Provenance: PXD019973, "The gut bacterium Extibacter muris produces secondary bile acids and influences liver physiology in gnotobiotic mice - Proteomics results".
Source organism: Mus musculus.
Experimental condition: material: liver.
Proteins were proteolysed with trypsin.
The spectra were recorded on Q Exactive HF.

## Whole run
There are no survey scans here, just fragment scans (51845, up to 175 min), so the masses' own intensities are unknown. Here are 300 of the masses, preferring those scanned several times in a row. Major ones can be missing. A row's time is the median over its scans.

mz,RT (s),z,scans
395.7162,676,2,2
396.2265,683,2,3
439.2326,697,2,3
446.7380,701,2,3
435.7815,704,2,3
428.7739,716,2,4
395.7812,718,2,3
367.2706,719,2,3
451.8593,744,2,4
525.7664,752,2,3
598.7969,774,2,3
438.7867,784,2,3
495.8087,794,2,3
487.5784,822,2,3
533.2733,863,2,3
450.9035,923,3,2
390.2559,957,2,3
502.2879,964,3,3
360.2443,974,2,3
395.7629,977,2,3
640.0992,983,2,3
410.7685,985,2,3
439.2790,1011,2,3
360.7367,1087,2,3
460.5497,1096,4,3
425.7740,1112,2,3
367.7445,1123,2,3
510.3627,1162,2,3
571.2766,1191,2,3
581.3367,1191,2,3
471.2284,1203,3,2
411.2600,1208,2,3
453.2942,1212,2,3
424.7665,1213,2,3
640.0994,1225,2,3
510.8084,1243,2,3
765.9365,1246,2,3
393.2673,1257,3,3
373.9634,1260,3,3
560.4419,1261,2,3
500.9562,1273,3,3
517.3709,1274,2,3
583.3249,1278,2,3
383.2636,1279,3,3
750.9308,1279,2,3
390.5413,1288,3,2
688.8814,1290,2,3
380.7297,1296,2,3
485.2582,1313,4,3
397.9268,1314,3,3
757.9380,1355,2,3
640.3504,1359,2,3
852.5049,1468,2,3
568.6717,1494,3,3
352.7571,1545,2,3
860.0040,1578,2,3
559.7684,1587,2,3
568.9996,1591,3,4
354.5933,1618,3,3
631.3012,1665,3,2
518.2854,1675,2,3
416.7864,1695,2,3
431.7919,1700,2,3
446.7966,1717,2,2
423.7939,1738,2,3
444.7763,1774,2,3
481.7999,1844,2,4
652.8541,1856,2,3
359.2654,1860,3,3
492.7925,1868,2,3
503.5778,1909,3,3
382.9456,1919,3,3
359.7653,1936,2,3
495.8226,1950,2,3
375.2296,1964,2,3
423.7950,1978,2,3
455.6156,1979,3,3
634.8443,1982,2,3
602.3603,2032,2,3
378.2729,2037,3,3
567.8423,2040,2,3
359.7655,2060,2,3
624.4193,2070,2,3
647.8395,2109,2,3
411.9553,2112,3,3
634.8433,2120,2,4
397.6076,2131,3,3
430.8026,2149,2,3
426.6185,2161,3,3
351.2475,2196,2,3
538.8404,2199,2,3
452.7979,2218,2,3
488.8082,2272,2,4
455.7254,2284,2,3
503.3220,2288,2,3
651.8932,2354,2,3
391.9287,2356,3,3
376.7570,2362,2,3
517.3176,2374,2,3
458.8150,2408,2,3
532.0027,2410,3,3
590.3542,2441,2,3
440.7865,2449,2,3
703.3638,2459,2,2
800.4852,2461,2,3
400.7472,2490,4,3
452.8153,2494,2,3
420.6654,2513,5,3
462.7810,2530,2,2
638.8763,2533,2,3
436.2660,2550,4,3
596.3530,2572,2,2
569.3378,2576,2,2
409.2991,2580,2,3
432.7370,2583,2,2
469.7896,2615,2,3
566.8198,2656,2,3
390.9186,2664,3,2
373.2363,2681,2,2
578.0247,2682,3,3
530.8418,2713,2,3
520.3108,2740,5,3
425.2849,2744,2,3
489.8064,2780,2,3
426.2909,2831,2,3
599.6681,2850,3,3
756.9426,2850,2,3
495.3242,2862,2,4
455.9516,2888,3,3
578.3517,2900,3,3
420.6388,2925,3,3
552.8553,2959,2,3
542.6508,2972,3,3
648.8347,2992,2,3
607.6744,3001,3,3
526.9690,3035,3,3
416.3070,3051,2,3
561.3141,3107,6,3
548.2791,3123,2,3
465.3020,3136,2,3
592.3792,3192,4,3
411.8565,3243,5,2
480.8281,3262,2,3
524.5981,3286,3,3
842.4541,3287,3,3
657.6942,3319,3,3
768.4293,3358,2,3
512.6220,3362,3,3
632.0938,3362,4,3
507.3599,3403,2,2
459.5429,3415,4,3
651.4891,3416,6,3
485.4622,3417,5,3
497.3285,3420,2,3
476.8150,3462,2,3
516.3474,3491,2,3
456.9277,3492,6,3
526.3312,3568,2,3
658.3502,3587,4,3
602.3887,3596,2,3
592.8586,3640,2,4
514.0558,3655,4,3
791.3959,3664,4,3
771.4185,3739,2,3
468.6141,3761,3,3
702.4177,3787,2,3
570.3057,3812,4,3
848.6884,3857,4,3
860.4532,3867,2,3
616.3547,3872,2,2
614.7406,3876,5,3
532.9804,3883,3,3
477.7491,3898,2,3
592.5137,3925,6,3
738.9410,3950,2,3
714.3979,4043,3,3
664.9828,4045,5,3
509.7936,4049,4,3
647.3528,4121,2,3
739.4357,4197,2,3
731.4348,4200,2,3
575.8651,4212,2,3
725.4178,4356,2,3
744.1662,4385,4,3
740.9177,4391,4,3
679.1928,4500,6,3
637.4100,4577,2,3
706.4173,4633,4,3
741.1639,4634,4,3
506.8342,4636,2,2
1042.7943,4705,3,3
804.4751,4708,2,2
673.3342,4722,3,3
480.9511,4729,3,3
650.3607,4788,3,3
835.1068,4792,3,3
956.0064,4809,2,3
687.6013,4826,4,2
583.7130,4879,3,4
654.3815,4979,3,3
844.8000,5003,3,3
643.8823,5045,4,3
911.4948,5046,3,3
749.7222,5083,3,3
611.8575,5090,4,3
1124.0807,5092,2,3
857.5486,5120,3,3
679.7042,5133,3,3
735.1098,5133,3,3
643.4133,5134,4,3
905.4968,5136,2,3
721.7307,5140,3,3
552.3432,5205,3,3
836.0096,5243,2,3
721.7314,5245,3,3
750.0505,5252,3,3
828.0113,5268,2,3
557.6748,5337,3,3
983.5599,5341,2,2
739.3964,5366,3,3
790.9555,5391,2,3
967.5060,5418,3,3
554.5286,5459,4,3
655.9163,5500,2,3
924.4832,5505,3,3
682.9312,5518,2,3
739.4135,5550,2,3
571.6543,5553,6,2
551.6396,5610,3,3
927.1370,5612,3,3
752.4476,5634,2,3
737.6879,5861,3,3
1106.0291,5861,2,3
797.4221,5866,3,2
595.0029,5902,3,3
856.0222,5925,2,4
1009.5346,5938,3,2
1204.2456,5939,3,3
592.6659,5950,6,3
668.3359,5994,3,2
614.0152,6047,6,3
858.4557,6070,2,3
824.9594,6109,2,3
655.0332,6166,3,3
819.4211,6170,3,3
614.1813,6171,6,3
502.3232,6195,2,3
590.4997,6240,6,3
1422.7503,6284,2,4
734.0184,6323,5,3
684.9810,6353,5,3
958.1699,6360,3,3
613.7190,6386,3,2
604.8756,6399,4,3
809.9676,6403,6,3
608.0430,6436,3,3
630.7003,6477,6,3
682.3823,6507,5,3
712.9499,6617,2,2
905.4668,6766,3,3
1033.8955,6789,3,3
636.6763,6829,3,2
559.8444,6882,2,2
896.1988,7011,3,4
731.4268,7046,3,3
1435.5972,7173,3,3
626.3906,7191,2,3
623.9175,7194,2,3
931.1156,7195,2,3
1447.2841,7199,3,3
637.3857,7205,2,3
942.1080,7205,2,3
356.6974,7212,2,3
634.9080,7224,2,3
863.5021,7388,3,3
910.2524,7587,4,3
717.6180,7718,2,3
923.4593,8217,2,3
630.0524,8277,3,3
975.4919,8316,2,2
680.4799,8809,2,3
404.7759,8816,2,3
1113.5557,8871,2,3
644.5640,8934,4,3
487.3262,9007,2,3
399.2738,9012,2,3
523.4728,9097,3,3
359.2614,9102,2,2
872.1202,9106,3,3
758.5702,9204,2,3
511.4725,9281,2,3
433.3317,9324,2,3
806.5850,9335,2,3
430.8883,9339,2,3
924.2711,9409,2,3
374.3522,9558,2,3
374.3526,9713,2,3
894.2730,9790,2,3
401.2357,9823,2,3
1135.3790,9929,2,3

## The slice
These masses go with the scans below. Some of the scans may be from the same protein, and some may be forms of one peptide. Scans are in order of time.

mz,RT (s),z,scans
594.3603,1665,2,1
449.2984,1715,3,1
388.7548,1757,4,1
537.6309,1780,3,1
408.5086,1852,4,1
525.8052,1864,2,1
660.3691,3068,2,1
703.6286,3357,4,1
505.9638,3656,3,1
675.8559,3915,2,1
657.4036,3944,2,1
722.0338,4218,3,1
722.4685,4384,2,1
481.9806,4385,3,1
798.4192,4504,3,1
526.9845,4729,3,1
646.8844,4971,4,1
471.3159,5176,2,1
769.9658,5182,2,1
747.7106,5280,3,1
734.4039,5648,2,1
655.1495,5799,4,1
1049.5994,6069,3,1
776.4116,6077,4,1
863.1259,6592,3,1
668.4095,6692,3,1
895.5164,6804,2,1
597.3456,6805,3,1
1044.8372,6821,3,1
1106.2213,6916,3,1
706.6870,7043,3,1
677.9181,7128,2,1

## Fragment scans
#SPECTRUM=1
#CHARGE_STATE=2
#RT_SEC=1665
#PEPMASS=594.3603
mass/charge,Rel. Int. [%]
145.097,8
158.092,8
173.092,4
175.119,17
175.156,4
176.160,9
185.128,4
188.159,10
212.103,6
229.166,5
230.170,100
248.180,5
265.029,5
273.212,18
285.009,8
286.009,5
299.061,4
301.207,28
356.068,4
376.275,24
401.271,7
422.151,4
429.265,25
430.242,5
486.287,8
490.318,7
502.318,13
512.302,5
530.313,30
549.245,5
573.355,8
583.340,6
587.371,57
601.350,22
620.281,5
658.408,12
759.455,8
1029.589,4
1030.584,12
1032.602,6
Ion assignments: y1 +K(tmt) at 376.28; y2 +N at 490.32; y3 +P at 587.37; y4 +A at 658.41; y5 +T at 759.46; b1 +(tmt)-A at 301.21; b2 +Q at 429.27; b3 +T at 530.31; b4 +A at 601.35; b3-H2O at 512.30; b4-H2O at 583.34; a1 at 273.21; a2 at 401.27; a3 at 502.32; a4 at 573.36; int TA-CO at 145.10; int TA at 173.09; int PN at 212.10; tag ion at 230.17
Match: (tmt)-AQTAPNK(tmt)
Confidence: firm
Other candidates: nothing close

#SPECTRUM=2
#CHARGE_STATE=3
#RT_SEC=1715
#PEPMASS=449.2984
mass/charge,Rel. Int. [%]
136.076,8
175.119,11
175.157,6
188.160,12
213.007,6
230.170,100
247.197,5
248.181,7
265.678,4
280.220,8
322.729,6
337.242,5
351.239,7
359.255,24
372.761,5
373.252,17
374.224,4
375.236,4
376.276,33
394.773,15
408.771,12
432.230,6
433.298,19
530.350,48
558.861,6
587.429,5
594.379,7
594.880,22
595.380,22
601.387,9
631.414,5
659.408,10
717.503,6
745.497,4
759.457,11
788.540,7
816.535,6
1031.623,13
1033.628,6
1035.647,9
Ion assignments: y1 +K(tmt) at 376.28; y2 +G at 433.30; y3 +P at 530.35; y3(2+) at 265.68; y4 +A at 601.39; y6 +GT at 759.46; b1 +(tmt)-K(tmt) at 587.43; b2(2+) +G at 322.73; b3 +T at 745.50; b3(2+) at 373.25; b4 +A at 816.54; b4(2+) at 408.77; a3 at 717.50; a4 at 788.54; tag ion at 230.17
Match: (tmt)-K(tmt)GTAPGK(tmt)
Confidence: firm
Other candidates: nothing close

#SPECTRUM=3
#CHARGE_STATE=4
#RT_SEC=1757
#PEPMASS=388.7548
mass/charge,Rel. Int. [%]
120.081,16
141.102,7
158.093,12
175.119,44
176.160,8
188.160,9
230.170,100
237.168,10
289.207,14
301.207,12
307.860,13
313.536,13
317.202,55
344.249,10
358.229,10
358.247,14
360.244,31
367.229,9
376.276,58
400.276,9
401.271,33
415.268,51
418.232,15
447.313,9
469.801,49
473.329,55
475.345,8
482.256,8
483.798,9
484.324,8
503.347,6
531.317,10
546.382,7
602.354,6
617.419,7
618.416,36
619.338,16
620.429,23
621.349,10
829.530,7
Ion assignments: y1 +K(tmt) at 376.28; y2 +P at 473.33; y2(2+) at 237.17; b2(2+) +(tmt)-K(tmt)Q at 358.25; b3 +N at 829.53; b3(2+) at 415.27; b4(2+) +H at 483.80; tag ion at 230.17
Match: (tmt)-K(tmt)QNHLPK(tmt)
Confidence: firm
Other candidates: nothing close

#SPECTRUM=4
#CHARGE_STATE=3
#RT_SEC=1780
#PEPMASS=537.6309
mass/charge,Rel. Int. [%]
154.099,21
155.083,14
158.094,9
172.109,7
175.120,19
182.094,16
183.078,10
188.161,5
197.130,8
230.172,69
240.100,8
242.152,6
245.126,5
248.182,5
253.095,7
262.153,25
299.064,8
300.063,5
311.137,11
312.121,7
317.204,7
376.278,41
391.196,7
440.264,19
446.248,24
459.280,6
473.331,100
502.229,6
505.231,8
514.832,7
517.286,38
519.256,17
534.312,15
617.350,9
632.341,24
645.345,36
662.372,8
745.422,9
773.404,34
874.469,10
Ion assignments: y1 +K(tmt) at 376.28; y2 +P at 473.33; b1 +(tmt)-S at 317.20; b2 +E at 446.25; b3 +A at 517.29; b4 +Q at 645.35; b5 +Q at 773.40; a4 at 617.35; tag ion at 230.17
Match: (tmt)-SEAQQPMHPK(tmt)
Confidence: firm
Other candidates: nothing close

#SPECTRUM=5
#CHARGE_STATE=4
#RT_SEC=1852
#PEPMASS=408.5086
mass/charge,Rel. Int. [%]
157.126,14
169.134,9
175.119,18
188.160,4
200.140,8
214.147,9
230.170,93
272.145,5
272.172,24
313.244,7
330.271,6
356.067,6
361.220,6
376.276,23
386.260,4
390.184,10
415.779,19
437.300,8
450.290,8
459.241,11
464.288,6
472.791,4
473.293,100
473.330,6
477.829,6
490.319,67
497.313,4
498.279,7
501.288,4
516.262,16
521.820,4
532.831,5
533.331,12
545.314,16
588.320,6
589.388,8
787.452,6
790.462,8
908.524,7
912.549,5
Ion assignments: y1 +K(tmt) at 376.28; y2 +N at 490.32; y3 +V at 589.39; b2 +K(tmt)D at 473.29; b3(2+) +K(tmt) at 415.78; b5(2+) +DP at 521.82; b4-H2O(2+) at 464.29; a1 at 330.27; int DK(tmt)D at 588.32; tag ion at 230.17
Match: K(tmt)DK(tmt)DPVNK(tmt)
Confidence: fair
Other candidates: (tmt)-KDK(tmt)DPVNK(tmt) - speculative

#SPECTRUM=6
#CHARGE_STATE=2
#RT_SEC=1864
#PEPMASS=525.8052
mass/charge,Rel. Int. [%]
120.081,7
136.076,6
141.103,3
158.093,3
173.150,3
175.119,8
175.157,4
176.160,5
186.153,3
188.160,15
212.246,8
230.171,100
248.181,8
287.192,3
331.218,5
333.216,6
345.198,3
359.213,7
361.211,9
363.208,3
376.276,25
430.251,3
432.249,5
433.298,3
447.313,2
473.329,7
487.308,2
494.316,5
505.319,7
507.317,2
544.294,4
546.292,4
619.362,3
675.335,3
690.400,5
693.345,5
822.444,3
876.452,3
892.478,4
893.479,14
Ion assignments: nothing assigned
Match: unidentified

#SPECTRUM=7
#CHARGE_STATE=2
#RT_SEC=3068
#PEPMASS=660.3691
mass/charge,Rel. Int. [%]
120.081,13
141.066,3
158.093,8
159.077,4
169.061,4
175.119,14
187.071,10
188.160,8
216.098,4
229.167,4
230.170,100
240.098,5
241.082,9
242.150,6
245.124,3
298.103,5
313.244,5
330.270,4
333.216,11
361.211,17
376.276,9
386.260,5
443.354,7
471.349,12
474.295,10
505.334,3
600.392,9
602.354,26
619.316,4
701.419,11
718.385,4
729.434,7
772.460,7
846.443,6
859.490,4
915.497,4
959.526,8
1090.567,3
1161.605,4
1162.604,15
Ion assignments: y1 +R at 175.12; y6 at 619.32; y7 +V at 718.39; y8 +Q at 846.44; y9 +L at 959.53; b1 +(tmt)-M at 361.21; b2 +L at 474.30; b3 +Q at 602.35; b4 +V at 701.42; b5 +A at 772.46; b6 +S at 859.49; y1-NH3 at 158.09; y2-NH3 at 245.12; a1 at 333.22; tag ion at 230.17
Match: (tmt)-MLQVASQASR
Confidence: firm
Other candidates: nothing close

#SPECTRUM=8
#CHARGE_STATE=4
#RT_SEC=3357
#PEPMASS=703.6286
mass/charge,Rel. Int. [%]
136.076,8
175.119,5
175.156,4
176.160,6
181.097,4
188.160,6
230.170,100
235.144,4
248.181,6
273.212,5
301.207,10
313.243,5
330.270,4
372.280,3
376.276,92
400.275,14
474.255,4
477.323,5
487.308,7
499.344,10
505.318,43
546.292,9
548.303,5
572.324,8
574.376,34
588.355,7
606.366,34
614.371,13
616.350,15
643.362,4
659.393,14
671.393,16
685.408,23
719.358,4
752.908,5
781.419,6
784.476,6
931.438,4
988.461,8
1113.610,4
Ion assignments: y1 +K(tmt) at 376.28; y2 +T at 477.32; y3 +P at 574.38; y9(2+) at 752.91; y10(2+) +G at 781.42; b1 +(tmt)-A at 301.21; b2 +V at 400.28; b3 +V at 499.34; b4 +N(deam) at 614.37; b5 +G at 671.39; b6 +L at 784.48; b10 at 1113.61; a1 at 273.21; a2 at 372.28; int DK(tmt)DM at 719.36; int PDK(tmt)DMD at 931.44; tag ion at 230.17
Match: (tmt)-AVVN(deam)GLASGNHGPDK(tmt)DMDPTK(tmt)
Confidence: firm
Other candidates: nothing close

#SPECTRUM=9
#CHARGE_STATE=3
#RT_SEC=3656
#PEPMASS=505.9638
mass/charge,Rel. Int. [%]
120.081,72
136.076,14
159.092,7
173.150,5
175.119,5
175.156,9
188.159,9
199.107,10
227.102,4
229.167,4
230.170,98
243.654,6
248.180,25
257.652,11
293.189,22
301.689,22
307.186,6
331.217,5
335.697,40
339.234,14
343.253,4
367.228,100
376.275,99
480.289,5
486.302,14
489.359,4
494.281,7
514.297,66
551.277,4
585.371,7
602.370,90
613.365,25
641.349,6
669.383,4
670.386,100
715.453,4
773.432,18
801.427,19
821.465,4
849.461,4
Ion assignments: y1 +K(tmt) at 376.28; y3 +PE at 602.37; y3(2+) at 301.69; y4 +L at 715.45; b1 +(tmt)-H at 367.23; b2 +F at 514.30; b2(2+) at 257.65; b3 +V at 613.37; b3(2+) at 307.19; b4 +G at 670.39; b4(2+) at 335.70; b5 +M at 801.43; a1 at 339.23; a2 at 486.30; a3 at 585.37; a5 at 773.43; int PE-CO at 199.11; int PE at 227.10; Imm-F at 120.08; tag ion at 230.17
Match: (tmt)-HFVGMLPEK(tmt)
Confidence: firm
Other candidates: nothing close

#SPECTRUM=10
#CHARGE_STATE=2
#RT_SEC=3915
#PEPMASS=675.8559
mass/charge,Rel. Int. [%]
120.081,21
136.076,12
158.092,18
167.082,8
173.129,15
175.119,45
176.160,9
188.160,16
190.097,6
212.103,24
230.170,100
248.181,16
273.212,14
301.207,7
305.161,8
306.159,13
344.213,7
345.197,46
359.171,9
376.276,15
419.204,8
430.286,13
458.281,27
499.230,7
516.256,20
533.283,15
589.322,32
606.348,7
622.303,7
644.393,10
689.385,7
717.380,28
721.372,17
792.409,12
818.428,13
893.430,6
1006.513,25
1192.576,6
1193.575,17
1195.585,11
Ion assignments: y1 +R at 175.12; y4 +PNF at 533.28; y7 +MQT at 893.43; y8 +L at 1006.51; b1 +(tmt)-D at 345.20; b2 +L at 458.28; b3 +M at 589.32; b4 +Q at 717.38; b5 +T at 818.43; y1-NH3 at 158.09; y2-NH3 at 305.16; y3-NH3 at 419.20; y4-NH3 at 516.26; a2 at 430.29; a4 at 689.39; int PN at 212.10; int PNF at 359.17; Imm-F at 120.08; tag ion at 230.17
Match: (tmt)-DLMQTPNFR
Confidence: firm
Other candidates: nothing close

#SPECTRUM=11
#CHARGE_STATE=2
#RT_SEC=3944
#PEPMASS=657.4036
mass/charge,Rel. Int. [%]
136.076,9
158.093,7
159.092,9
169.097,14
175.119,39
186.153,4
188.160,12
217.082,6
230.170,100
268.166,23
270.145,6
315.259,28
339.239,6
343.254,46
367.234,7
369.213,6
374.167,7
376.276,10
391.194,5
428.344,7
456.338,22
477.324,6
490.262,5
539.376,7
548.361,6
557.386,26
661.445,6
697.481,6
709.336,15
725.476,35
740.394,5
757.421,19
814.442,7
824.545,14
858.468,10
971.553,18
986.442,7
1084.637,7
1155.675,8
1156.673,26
Ion assignments: y1 +R at 175.12; y3 +SE at 391.19; y4 +V at 490.26; y7 +PAV at 757.42; y8 +T at 858.47; y9 +I at 971.55; b1 +(tmt)-L at 343.25; b2 +I at 456.34; b3 +T at 557.39; b5 +PA at 725.48; b6 +V at 824.55; y1-NH3 at 158.09; y3-NH3 at 374.17; y7-NH3 at 740.39; b3-H2O at 539.38; a1 at 315.26; a2 at 428.34; a5 at 697.48; int PA at 169.10; int SE at 217.08; int PAV at 268.17; int TPA at 270.15; int PAVV at 367.23; int TPAV at 369.21; tag ion at 230.17
Match: (tmt)-LITPAVVSER
Confidence: firm
Other candidates: nothing close

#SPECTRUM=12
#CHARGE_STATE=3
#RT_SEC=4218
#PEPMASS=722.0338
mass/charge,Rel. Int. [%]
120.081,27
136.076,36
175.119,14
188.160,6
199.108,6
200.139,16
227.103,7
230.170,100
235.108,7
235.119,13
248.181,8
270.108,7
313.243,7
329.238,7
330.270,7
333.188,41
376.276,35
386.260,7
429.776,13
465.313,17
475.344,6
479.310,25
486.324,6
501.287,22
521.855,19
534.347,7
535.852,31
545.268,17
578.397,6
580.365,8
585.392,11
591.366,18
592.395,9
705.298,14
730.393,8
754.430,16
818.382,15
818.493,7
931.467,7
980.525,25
Ion assignments: y1 +R at 175.12; y3 +GT at 333.19; y5 +PD at 545.27; y6 +C(cam) at 705.30; y7 +L at 818.38; y8 +L at 931.47; b3 +NLK(tmt) at 585.39; a2 at 200.14; int PDG at 270.11; int K(tmt)QED at 730.39; Imm-F at 120.08; tag ion at 230.17
Match: NLK(tmt)QEDFELLC(cam)PDGTR
Confidence: good
Other candidates: nothing close

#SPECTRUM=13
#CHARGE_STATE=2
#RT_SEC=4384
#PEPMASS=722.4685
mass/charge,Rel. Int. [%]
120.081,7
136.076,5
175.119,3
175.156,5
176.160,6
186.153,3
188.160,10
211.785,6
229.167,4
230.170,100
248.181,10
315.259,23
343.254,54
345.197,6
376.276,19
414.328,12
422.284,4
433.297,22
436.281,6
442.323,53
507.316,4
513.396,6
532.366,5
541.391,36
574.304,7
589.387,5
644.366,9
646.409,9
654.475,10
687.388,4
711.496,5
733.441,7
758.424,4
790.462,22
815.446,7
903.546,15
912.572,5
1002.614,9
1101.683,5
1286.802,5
Ion assignments: y1 +K(tmt) at 376.28; y2 +G at 433.30; y3 +V at 532.37; y4 +G at 589.39; y5 +G at 646.41; y6 +S at 733.44; y7 +G at 790.46; y8 +L at 903.55; y9 +V at 1002.61; y10 +V at 1101.68; b1 +(tmt)-L at 343.25; b2 +V at 442.32; b3 +V at 541.39; b4 +L at 654.48; b5 +G at 711.50; b8 +SGG at 912.57; a1 at 315.26; a2 at 414.33; a3 at 513.40; tag ion at 230.17
Match: (tmt)-LVVLGSGGVGK(tmt)
Confidence: tentative
Other candidates: (tmt)-LVVIGSGGVGK(tmt) - tentative

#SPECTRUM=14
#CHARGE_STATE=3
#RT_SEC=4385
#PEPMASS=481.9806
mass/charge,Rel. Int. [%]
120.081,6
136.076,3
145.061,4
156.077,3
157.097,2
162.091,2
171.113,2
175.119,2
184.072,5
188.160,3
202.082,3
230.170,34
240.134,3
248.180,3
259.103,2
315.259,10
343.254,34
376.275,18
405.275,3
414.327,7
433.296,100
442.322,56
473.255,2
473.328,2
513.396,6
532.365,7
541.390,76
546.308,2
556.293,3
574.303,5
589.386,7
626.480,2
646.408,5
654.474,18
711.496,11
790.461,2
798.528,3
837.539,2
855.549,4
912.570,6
Ion assignments: y1 +K(tmt) at 376.28; y2 +G at 433.30; y3 +V at 532.37; y4 +G at 589.39; y5 +G at 646.41; y7 +GS at 790.46; b1 +(tmt)-L at 343.25; b2 +V at 442.32; b3 +V at 541.39; b4 +L at 654.47; b5 +G at 711.50; b6 +S at 798.53; b7 +G at 855.55; b8 +G at 912.57; b7-H2O at 837.54; a1 at 315.26; a2 at 414.33; a3 at 513.40; a4 at 626.48; int GS at 145.06; int GV at 157.10; int LG at 171.11; int GSG-H2O at 184.07; int GSG at 202.08; int GSGG at 259.10; tag ion at 230.17
Match: (tmt)-LVVLGSGGVGK(tmt)
Confidence: tentative
Other candidates: (tmt)-LVVIGSGGVGK(tmt) - tentative

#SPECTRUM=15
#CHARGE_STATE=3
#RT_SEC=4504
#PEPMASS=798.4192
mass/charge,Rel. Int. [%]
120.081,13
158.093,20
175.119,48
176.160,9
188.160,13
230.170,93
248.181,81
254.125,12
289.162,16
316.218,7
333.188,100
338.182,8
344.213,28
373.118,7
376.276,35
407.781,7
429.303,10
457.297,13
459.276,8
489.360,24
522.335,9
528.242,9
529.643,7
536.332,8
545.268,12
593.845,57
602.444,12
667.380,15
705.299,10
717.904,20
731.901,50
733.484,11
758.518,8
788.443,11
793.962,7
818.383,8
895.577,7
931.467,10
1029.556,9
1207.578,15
Compared with scan 12, the neutral mass is about 229.16 Da heavier. Shared peaks include that scan's y1, y3, y5, y6, y7 and y8.
Ion assignments: y1 +R at 175.12; y3 +GT at 333.19; y5 +PD at 545.27; y6 +C(cam) at 705.30; y7 +L at 818.38; y8 +L at 931.47; y10 +FE at 1207.58; b1 +(tmt)-N at 344.21; b2 +L at 457.30; b3(2+) +K(tmt) at 407.78; b5(2+) +QE at 536.33; b6(2+) +D at 593.85; b7(2+) +F at 667.38; b8(2+) +E at 731.90; b9(2+) +L at 788.44; y1-NH3 at 158.09; y5-NH3 at 528.24; a1 at 316.22; a2 at 429.30; int C(cam)PD at 373.12; Imm-F at 120.08; tag ion at 230.17
Match: (tmt)-NLK(tmt)QEDFELLC(cam)PDGTR
Confidence: firm
Other candidates: nothing close

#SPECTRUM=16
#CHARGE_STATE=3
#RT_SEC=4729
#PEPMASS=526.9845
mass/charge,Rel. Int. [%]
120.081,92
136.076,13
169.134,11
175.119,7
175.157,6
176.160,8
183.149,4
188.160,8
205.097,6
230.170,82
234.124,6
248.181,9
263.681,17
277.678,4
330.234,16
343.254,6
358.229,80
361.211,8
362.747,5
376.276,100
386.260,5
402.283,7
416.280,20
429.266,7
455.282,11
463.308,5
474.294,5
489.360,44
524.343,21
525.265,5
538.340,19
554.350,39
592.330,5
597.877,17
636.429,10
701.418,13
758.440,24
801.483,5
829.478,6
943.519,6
Ion assignments: y1 +K(tmt) at 376.28; y2 +I at 489.36; y3 +F at 636.43; b1 +(tmt)-Q at 358.23; b2 +P at 455.28; b3 +V at 554.35; b4 +F at 701.42; b5 +G at 758.44; b6 +A at 829.48; b7 +N at 943.52; a1 at 330.23; a6 at 801.48; int FG at 205.10; Imm-F at 120.08; tag ion at 230.17
Match: (tmt)-QPVFGANFIK(tmt)
Confidence: firm
Other candidates: nothing close

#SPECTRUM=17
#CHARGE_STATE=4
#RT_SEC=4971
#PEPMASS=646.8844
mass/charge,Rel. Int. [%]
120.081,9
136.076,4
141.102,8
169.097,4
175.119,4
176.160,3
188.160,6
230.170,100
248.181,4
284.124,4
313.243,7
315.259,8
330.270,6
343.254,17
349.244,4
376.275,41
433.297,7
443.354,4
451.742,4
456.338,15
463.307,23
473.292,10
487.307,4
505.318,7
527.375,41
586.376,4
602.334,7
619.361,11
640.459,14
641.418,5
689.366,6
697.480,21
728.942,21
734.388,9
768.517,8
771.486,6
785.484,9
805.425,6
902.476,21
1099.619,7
Ion assignments: y1 +K(tmt) at 376.28; y2 +E at 505.32; y3 +N at 619.36; y4 +D at 734.39; y5 +A at 805.43; y6 +P at 902.48; y6(2+) at 451.74; b1 +(tmt)-I at 343.25; b2 +L at 456.34; b3 +A at 527.38; b4 +I at 640.46; b5 +G at 697.48; b6 +A at 768.52; b9 +SED at 1099.62; b10(2+) +K(tmt) at 728.94; b11(2+) +L at 785.48; y2-H2O at 487.31; y3-NH3 at 602.33; a1 at 315.26; int PA-CO at 141.10; int PA at 169.10; int PAD at 284.12; int DK(tmt) at 473.29; int DK(tmt)L at 586.38; int SEDK(tmt) at 689.37; tag ion at 230.17
Match: (tmt)-ILAIGASEDK(tmt)LIPADNEK(tmt)
Confidence: firm
Other candidates: nothing close

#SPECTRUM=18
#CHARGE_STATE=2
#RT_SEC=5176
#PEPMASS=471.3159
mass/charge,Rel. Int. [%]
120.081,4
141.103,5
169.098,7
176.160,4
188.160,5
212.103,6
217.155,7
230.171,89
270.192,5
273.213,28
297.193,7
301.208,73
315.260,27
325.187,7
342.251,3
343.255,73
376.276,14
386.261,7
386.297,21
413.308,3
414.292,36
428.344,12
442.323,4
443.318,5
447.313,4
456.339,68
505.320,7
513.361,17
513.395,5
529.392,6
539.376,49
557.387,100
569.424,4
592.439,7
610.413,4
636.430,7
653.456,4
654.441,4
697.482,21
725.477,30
Compared with scan 11, the neutral mass is about 372.18 Da lighter. Shared peaks include that scan's b1, b2, b3 and b5.
Ion assignments: y2 +VV at 217.16; b1 +(tmt)-L at 343.26; b2 +I at 456.34; b3 +T at 557.39; b4 +P at 654.44; b5 +A at 725.48; b3-H2O at 539.38; b4-H2O at 636.43; a1 at 315.26; a2 at 428.34; a3 at 529.39; a5 at 697.48; int PA-CO at 141.10; int PA at 169.10; tag ion at 230.17
Match: (tmt)-LITPAVV
Confidence: good
Other candidates: nothing close

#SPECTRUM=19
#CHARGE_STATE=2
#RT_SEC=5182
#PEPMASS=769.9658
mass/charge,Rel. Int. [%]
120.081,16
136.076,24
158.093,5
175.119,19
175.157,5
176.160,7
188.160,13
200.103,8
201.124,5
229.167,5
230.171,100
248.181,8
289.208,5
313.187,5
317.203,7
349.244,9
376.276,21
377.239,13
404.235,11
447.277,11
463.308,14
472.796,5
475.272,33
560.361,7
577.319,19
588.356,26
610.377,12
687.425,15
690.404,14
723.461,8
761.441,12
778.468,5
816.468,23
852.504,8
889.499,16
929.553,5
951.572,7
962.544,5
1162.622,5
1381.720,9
Ion assignments: y1 +K(tmt) at 376.28; y2 +S at 463.31; y3 +F at 610.38; y4 +I at 723.46; y5 +E at 852.50; y6 +V at 951.57; b1 +(tmt)-S at 317.20; b2 +S at 404.24; b3 +A at 475.27; b4 +I at 588.36; b5 +V at 687.43; b6 +E at 816.47; b7 +I at 929.55; a1 at 289.21; a3 at 447.28; a4 at 560.36; Imm-F at 120.08; tag ion at 230.17
Match: (tmt)-SSAIVEIFSK(tmt)
Confidence: firm
Other candidates: nothing close

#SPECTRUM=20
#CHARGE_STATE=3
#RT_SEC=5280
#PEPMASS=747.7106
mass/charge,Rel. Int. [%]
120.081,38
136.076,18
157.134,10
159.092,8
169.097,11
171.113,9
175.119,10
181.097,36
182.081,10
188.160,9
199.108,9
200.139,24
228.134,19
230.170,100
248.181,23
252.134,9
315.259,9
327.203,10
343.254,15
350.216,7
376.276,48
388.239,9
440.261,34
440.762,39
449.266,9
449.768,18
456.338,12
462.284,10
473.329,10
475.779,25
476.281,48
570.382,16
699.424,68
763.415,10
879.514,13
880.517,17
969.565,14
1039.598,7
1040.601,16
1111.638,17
Ion assignments: y1 +K(tmt) at 376.28; y5 at 763.42; b2 +NI at 228.13; b3 +V at 327.20; a2 at 200.14; Imm-F at 120.08; tag ion at 230.17
Match: NIVAVGAGFC(cam)DGLGFGDNTK(tmt)
Confidence: tentative
Other candidates: nothing close

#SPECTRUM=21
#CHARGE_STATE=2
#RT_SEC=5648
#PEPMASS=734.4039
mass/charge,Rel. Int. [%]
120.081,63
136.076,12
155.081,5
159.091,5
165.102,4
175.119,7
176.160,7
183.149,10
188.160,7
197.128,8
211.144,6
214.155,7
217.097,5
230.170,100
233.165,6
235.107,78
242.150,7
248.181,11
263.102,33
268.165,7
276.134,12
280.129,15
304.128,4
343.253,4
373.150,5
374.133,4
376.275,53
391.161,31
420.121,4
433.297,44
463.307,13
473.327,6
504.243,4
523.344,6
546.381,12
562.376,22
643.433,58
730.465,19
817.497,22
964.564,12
Ion assignments: y1 +K(tmt) at 376.28; y2 +G at 433.30; y3 +L at 546.38; y4 +P at 643.43; y5 +S at 730.47; y6 +S at 817.50; y7 +F at 964.56; b2 +DF at 263.10; b3 +Q at 391.16; b4 +L at 504.24; b3-H2O at 373.15; b3-NH3 at 374.13; a2 at 235.11; int PL-CO at 183.15; int PL at 211.14; int QL-CO at 214.16; int QL at 242.15; int PLG at 268.17; int FQ at 276.13; Imm-F at 120.08; tag ion at 230.17
Match: DFQLFSSPLGK(tmt)
Confidence: firm
Other candidates: nothing close

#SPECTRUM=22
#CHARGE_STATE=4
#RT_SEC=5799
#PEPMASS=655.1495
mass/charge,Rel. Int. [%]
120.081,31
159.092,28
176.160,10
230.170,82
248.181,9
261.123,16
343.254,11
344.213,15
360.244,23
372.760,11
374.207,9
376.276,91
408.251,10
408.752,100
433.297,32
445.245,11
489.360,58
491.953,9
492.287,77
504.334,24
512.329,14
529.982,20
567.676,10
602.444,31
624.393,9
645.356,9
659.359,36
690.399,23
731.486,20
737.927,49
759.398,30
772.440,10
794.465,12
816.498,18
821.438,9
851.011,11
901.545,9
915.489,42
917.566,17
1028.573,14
Ion assignments: y1 +K(tmt) at 376.28; y2 +L at 489.36; y3 +I at 602.44; y4 +E at 731.49; y5 +W at 917.57; y11(2+) at 901.55; b3 +(tmt)-K(tmt)NN(deam) at 816.50; b3(2+) at 408.75; b7(2+) at 737.93; b7(3+) at 492.29; b8(2+) +L at 794.47; b8(3+) at 529.98; b9(2+) +I at 851.01; b9(3+) at 567.68; int N(deam)GK(tmt)E at 659.36; Imm-W at 159.09; tag ion at 230.17
Match: (tmt)-K(tmt)NN(deam)GK(tmt)EDLIWEILK(tmt)
Confidence: good
Other candidates: nothing close

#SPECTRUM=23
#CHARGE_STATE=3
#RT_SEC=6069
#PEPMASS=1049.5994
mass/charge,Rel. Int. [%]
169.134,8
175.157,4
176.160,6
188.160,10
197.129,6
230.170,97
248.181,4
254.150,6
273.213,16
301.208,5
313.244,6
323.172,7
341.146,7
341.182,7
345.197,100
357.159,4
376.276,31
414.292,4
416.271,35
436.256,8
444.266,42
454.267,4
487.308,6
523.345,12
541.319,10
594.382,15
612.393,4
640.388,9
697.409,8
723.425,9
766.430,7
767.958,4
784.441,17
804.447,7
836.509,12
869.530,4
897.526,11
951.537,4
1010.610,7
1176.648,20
Ion assignments: y1 +K(tmt) at 376.28; y2 +F at 523.35; y3 +A at 594.38; y4 +E at 723.43; y5 +I at 836.51; y6 +D at 951.54; y8 +PQ at 1176.65; b1 +(tmt)-D at 345.20; b2 +V at 444.27; b3 +P at 541.32; b4 +V at 640.39; b5 +G at 697.41; b6 +S at 784.44; b7 +I at 897.53; b8 +I at 1010.61; b6-H2O at 766.43; a2 at 416.27; a4 at 612.39; a7 at 869.53; int VP-CO at 169.13; int VP at 197.13; int PVG at 254.15; int PQD at 341.15; int PVGS at 341.18; int PVGSI at 454.27; int EK(tmt) at 487.31; tag ion at 230.17
Match: (tmt)-DVPVGSIIC(cam)ITVEK(tmt)PQDIEAFK(tmt) via the M+1 peak
Confidence: good
Other candidates: nothing close

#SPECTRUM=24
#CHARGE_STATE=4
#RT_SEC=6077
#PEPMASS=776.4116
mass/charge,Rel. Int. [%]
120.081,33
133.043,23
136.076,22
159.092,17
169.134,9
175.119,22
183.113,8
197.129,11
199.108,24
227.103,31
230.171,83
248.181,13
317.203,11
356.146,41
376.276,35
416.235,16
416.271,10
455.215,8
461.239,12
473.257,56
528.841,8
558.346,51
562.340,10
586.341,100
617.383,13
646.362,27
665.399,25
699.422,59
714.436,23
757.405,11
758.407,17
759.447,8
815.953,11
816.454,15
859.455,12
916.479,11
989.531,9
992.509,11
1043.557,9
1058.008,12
Ion assignments: y1 +R at 175.12; y8(2+) at 528.84; y10(2+) +C(cam)I at 665.40; y12(2+) +WD at 815.95; b2 +(tmt)-GE at 416.24; b3 +G at 473.26; b4 +I at 586.34; b5 +L at 699.42; b6 +C(cam) at 859.46; b7 +G at 916.48; a4 at 558.35; int PEE at 356.15; int PEEV at 455.22; Imm-C(cam) at 133.04; Imm-W at 159.09; tag ion at 230.17; y12(2+)+i at 816.45
Match: (tmt)-GEGILC(cam)GTPEEVWDC(cam)IK(tmt)PVASGLR via the M+1 peak
Confidence: good
Other candidates: nothing close

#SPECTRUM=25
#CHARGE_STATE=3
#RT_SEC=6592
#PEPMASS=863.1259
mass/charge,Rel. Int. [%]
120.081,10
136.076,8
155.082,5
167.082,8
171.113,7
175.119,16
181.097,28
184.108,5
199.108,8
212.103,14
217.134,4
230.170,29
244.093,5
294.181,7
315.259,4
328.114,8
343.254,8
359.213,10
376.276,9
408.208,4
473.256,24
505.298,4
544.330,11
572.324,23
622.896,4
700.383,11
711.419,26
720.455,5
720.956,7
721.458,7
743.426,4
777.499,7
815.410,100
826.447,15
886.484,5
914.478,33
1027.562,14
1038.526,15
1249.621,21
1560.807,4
Ion assignments: y1 +R at 175.12; y5 at 711.42; y6 +D at 826.45; y8 +PD at 1038.53; y10 +PN at 1249.62; y13 +PTL at 1560.81; b1 +(tmt)-E at 359.21; b2 +N at 473.26; b3 +V at 572.32; b4 +Q at 700.38; b5 +D at 815.41; b6 +V at 914.48; b7 +L at 1027.56; a3 at 544.33; a6 at 886.48; int PT-CO at 171.11; int PT-H2O at 181.10; int PN-CO at 184.11; int PT at 199.11; int PN at 212.10; int QD at 244.09; int PDD at 328.11; Imm-F at 120.08; Imm-Y at 136.08; tag ion at 230.17
Match: (tmt)-ENVQDVLPTLPNPDDYFLLR
Confidence: firm
Other candidates: nothing close

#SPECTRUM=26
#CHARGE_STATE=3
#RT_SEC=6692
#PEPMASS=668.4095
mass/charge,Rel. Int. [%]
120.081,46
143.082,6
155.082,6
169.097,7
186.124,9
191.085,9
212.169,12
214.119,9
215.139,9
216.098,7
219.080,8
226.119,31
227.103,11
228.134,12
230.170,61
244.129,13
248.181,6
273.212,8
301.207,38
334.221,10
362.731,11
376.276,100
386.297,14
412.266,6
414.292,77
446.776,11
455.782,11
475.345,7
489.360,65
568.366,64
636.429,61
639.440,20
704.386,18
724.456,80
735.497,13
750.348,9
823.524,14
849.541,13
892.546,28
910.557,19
Ion assignments: y1 +K(tmt) at 376.28; y2 +L at 489.36; y3 +F at 636.43; y4 +V at 735.50; y5 +N at 849.54; b1 +(tmt)-A at 301.21; b2 +L at 414.29; b4 +PG at 568.37; b6 +VG at 724.46; b7 +V at 823.52; b8 +S at 910.56; b8-H2O at 892.55; a1 at 273.21; a2 at 386.30; int PG at 155.08; int NV-CO at 186.12; int SM-CO at 191.09; int NV at 214.12; int SM at 219.08; int GVS-H2O at 226.12; int LN at 228.13; int GVS at 244.13; Imm-F at 120.08; tag ion at 230.17
Match: (tmt)-ALPGVGVSMLNVFLK(tmt)
Confidence: firm
Other candidates: nothing close

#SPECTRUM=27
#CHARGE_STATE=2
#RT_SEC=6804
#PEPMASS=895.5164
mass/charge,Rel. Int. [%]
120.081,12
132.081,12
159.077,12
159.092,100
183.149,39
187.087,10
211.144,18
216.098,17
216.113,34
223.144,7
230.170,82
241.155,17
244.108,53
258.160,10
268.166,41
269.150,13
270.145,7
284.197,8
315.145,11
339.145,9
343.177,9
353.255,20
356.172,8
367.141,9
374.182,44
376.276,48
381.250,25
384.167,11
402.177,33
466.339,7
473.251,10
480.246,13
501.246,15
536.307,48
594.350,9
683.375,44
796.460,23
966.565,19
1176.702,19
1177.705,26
Ion assignments: y1 +K(tmt) at 376.28; y2 +C(cam) at 536.31; y3 +F at 683.38; y4 +L at 796.46; y6 +GL at 966.57; y8 +PI at 1176.70; b2 +SA at 159.08; b3 +G at 216.10; b4 +W at 402.18; b5 +V at 501.25; b4-H2O at 384.17; a4 at 374.18; a5 at 473.25; int IP-CO at 183.15; int IP at 211.14; int GW-CO at 216.11; int GW at 244.11; int PIG at 268.17; int IGL at 284.20; int AGW at 315.15; int GWV at 343.18; int IPIG at 381.25; Imm-F at 120.08; Imm-W at 159.09; tag ion at 230.17; y8+i at 1177.71
Match: SAGWVIPIGLLFC(cam)K(tmt)
Confidence: firm
Other candidates: nothing close

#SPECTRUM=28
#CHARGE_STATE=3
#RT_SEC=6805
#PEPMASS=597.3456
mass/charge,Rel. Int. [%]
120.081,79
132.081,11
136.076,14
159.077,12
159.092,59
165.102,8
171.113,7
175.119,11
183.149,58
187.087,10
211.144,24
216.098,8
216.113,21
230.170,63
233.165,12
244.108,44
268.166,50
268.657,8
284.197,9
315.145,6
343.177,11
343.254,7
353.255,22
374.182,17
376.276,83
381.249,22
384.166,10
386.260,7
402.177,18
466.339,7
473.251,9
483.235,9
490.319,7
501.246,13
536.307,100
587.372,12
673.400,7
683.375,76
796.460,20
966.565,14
Same neutral mass as scan 27, at another charge and at about the same time. Recurring here: that scan's b3, b4, b5, y1, y2, y3, y4 and y6.
Ion assignments: y1 +K(tmt) at 376.28; y2 +C(cam) at 536.31; y2(2+) at 268.66; y3 +F at 683.38; y4 +L at 796.46; y6 +GL at 966.57; b2 +SA at 159.08; b3 +G at 216.10; b4 +W at 402.18; b5 +V at 501.25; b4-H2O at 384.17; b5-H2O at 483.24; a4 at 374.18; a5 at 473.25; int IG at 171.11; int IP-CO at 183.15; int IP at 211.14; int GW-CO at 216.11; int GW at 244.11; int PIG at 268.17; int IGL at 284.20; int AGW at 315.15; int GWV at 343.18; int IPIG at 381.25; Imm-F at 120.08; Imm-W at 159.09; tag ion at 230.17
Match: SAGWVIPIGLLFC(cam)K(tmt)
Confidence: firm
Other candidates: nothing close

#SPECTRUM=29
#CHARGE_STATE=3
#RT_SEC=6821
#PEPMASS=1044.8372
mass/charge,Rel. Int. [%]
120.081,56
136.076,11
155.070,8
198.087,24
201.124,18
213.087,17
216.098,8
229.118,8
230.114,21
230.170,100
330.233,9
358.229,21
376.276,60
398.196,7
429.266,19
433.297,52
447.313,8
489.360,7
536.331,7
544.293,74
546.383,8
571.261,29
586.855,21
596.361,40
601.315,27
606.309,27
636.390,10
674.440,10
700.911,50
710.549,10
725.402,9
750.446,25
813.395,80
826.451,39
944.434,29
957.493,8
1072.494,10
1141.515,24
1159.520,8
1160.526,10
Ion assignments: y1 +K(tmt) at 376.28; y2 +G at 433.30; y3 +Y at 596.36; b1 +(tmt)-Q at 358.23; b2 +A at 429.27; b3 +D at 544.29; b4 +G at 601.32; b6 +PD at 813.40; b7 +M at 944.43; b8 +Q at 1072.49; b9 +S at 1159.52; b9-H2O at 1141.52; a1 at 330.23; int QS-H2O at 198.09; int SL at 201.12; int PD at 213.09; int QS at 216.10; int TQ at 230.11; Imm-F at 120.08; Imm-Y at 136.08; tag ion at 230.17; b9+i at 1160.53
Match: (tmt)-QADGPDMQSLFTQYFQSM(ox)TDYGK(tmt)
Confidence: good
Other candidates: nothing close

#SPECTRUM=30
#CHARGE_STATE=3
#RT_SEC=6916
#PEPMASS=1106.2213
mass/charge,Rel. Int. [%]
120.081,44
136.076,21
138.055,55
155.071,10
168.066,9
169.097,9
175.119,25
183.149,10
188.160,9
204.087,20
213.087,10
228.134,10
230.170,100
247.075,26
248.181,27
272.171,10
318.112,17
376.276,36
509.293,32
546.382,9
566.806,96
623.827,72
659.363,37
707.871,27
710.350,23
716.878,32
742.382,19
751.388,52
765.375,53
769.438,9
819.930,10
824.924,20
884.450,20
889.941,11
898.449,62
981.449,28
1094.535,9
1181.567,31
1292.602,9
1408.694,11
Ion assignments: y1 +R at 175.12; y6 at 765.38; y8 +TD at 981.45; y9 +I at 1094.54; y10 +S at 1181.57; y12 +VQ at 1408.69; b4(2+) at 509.29; b5(2+) +D at 566.81; b6(2+) +N at 623.83; b8(2+) +VS at 716.88; b11(2+) +SFE at 898.45; y11-NH3 at 1292.60; b8-H2O(2+) at 707.87; b9-H2O(2+) at 751.39; b10-H2O(2+) at 824.92; b11-NH3(2+) at 889.94; int VQ at 228.13; int DM at 247.08; Imm-F at 120.08; tag ion at 230.17
Match: (tmt)-EK(tmt)WDDNVSSFEIVQSITDMLC(cam)VSR
Confidence: good
Other candidates: nothing close

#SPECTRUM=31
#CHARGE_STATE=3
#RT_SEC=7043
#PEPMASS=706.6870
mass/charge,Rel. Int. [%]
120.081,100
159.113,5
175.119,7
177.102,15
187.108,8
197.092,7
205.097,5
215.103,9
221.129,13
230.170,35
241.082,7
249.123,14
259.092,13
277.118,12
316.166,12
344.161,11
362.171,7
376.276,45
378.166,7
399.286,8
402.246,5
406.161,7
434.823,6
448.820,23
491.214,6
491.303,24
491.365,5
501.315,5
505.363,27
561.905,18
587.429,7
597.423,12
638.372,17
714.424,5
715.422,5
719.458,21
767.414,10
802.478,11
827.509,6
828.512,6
Ion assignments: y1 +K(tmt) at 376.28; y2 +D at 491.30; y3 +F at 638.37; y4 +E at 767.41; b2 +(ac)-AT at 215.10; b3 +F at 362.17; b4 +E at 491.21; b2-H2O at 197.09; b3-H2O at 344.16; a2 at 187.11; int GF-CO at 177.10; int GF at 205.10; int TF-CO at 221.13; int EE-H2O at 241.08; int TF at 249.12; int EE at 259.09; int FE at 277.12; int TFE at 378.17; int FEE at 406.16; Imm-F at 120.08; tag ion at 230.17
Match: (ac)-ATFEEVSVLGFEEFDK(tmt)
Confidence: good
Other candidates: nothing close

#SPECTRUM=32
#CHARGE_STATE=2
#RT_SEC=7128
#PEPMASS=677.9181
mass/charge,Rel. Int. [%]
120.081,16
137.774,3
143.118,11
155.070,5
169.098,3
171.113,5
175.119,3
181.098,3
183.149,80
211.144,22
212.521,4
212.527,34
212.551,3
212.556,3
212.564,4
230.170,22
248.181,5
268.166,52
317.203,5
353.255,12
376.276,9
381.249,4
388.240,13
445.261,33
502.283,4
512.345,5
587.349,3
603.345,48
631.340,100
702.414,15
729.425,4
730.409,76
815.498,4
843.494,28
Ion assignments: y5 at 512.35; b1 +(tmt)-S at 317.20; b2 +A at 388.24; b3 +G at 445.26; b4 +W at 631.34; b5 +V at 730.41; b6 +I at 843.49; a4 at 603.35; a5 at 702.41; a6 at 815.50; int IG-CO at 143.12; int IG at 171.11; int IP-CO at 183.15; int IP at 211.14; int PIG at 268.17; int IPIG at 381.25; tag ion at 230.17
Match: (tmt)-SAGWVIPIGLL
Confidence: firm
Other candidates: nothing close

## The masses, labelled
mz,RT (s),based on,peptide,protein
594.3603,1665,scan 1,(tmt)-AQTAPNK(tmt),Aars1
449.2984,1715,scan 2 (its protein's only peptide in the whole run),(tmt)-K(tmt)GTAPGK(tmt),F11r (rests on one peptide)
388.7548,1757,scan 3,(tmt)-K(tmt)QNHLPK(tmt),Shfl
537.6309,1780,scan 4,(tmt)-SEAQQPMHPK(tmt),Lima1
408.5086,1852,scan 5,K(tmt)DK(tmt)DPVNK(tmt) (uncertain),"Rps25, if the peptide is right"
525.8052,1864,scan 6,unlabelled,-
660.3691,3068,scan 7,(tmt)-MLQVASQASR,Wbp2
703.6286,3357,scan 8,(tmt)-AVVN(deam)GLASGNHGPDK(tmt)DMDPTK(tmt),Sorbs1
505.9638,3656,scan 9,(tmt)-HFVGMLPEK(tmt),Dstn
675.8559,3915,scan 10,(tmt)-DLMQTPNFR,Gpd1
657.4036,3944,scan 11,(tmt)-LITPAVVSER,Rps25
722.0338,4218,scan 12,NLK(tmt)QEDFELLC(cam)PDGTR,Tf
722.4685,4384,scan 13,(tmt)-LVVLGSGGVGK(tmt) (I or L uncertain),Rap1a (or a close relative)
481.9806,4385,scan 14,(tmt)-LVVLGSGGVGK(tmt) (I or L uncertain),Rap1a (or a close relative)
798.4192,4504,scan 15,(tmt)-NLK(tmt)QEDFELLC(cam)PDGTR,Tf
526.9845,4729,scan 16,(tmt)-QPVFGANFIK(tmt),Wbp2
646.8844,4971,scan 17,(tmt)-ILAIGASEDK(tmt)LIPADNEK(tmt),Dlat
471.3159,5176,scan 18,(tmt)-LITPAVV,Rps25
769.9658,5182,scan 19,(tmt)-SSAIVEIFSK(tmt),Lima1
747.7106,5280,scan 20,NIVAVGAGFC(cam)DGLGFGDNTK(tmt) (uncertain),"Gpd1, if the peptide is right"
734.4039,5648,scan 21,DFQLFSSPLGK(tmt),Tf
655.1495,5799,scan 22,(tmt)-K(tmt)NN(deam)GK(tmt)EDLIWEILK(tmt),Tf
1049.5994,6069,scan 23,(tmt)-DVPVGSIIC(cam)ITVEK(tmt)PQDIEAFK(tmt) via the M+1 peak,Dlat
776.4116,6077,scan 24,(tmt)-GEGILC(cam)GTPEEVWDC(cam)IK(tmt)PVASGLR via the M+1 peak,Stard5
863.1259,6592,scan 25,(tmt)-ENVQDVLPTLPNPDDYFLLR,Sec14l2
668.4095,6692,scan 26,(tmt)-ALPGVGVSMLNVFLK(tmt),Cox6a1
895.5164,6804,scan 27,SAGWVIPIGLLFC(cam)K(tmt),Tf
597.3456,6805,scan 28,SAGWVIPIGLLFC(cam)K(tmt),Tf
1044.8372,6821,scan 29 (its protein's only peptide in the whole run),(tmt)-QADGPDMQSLFTQYFQSM(ox)TDYGK(tmt),Apoa2 (rests on one peptide)
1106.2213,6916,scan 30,(tmt)-EK(tmt)WDDNVSSFEIVQSITDMLC(cam)VSR,Stard5
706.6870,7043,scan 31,(ac)-ATFEEVSVLGFEEFDK(tmt),Txndc17
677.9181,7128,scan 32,(tmt)-SAGWVIPIGLL,Tf

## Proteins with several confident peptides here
- Scans 4 and 19: 2 peptides of LIM domain and actin-binding protein 1 (Lima1, Q9ERG0). These scans cover residues 31-40 and 348-357 of its 753 residues.
- Scans 7 and 16: 2 peptides of WW domain-binding protein 2 (Wbp2, P97765). These scans cover residues 84-93 and 126-135 of its 261 residues.
- Scans 11 and 18: 2 peptides of Small ribosomal subunit protein eS25 (Rps25, P62852). These scans cover residues 67-76 of its 125 residues. Scan 5 may belong here too.
- Scans 12, 15, 21, 22, 27, 28 and 32: 5 peptides of Serotransferrin (Tf, Q921I1). These scans cover residues 144-157, 274-287, 300-310 and 573-588 of its 697 residues.
- Scans 17 and 23: 2 peptides of Dihydrolipoyllysine-residue acetyltransferase component of pyruvate dehydrogenase complex, mitochondrial (Dlat, Q8BMF4). These scans cover residues 155-176 and 582-599 of its 642 residues.
- Scans 24 and 30: 2 peptides of StAR-related lipid transfer protein 5 (Stard5, Q9EPQ7). These scans cover residues 53-100 of its 213 residues.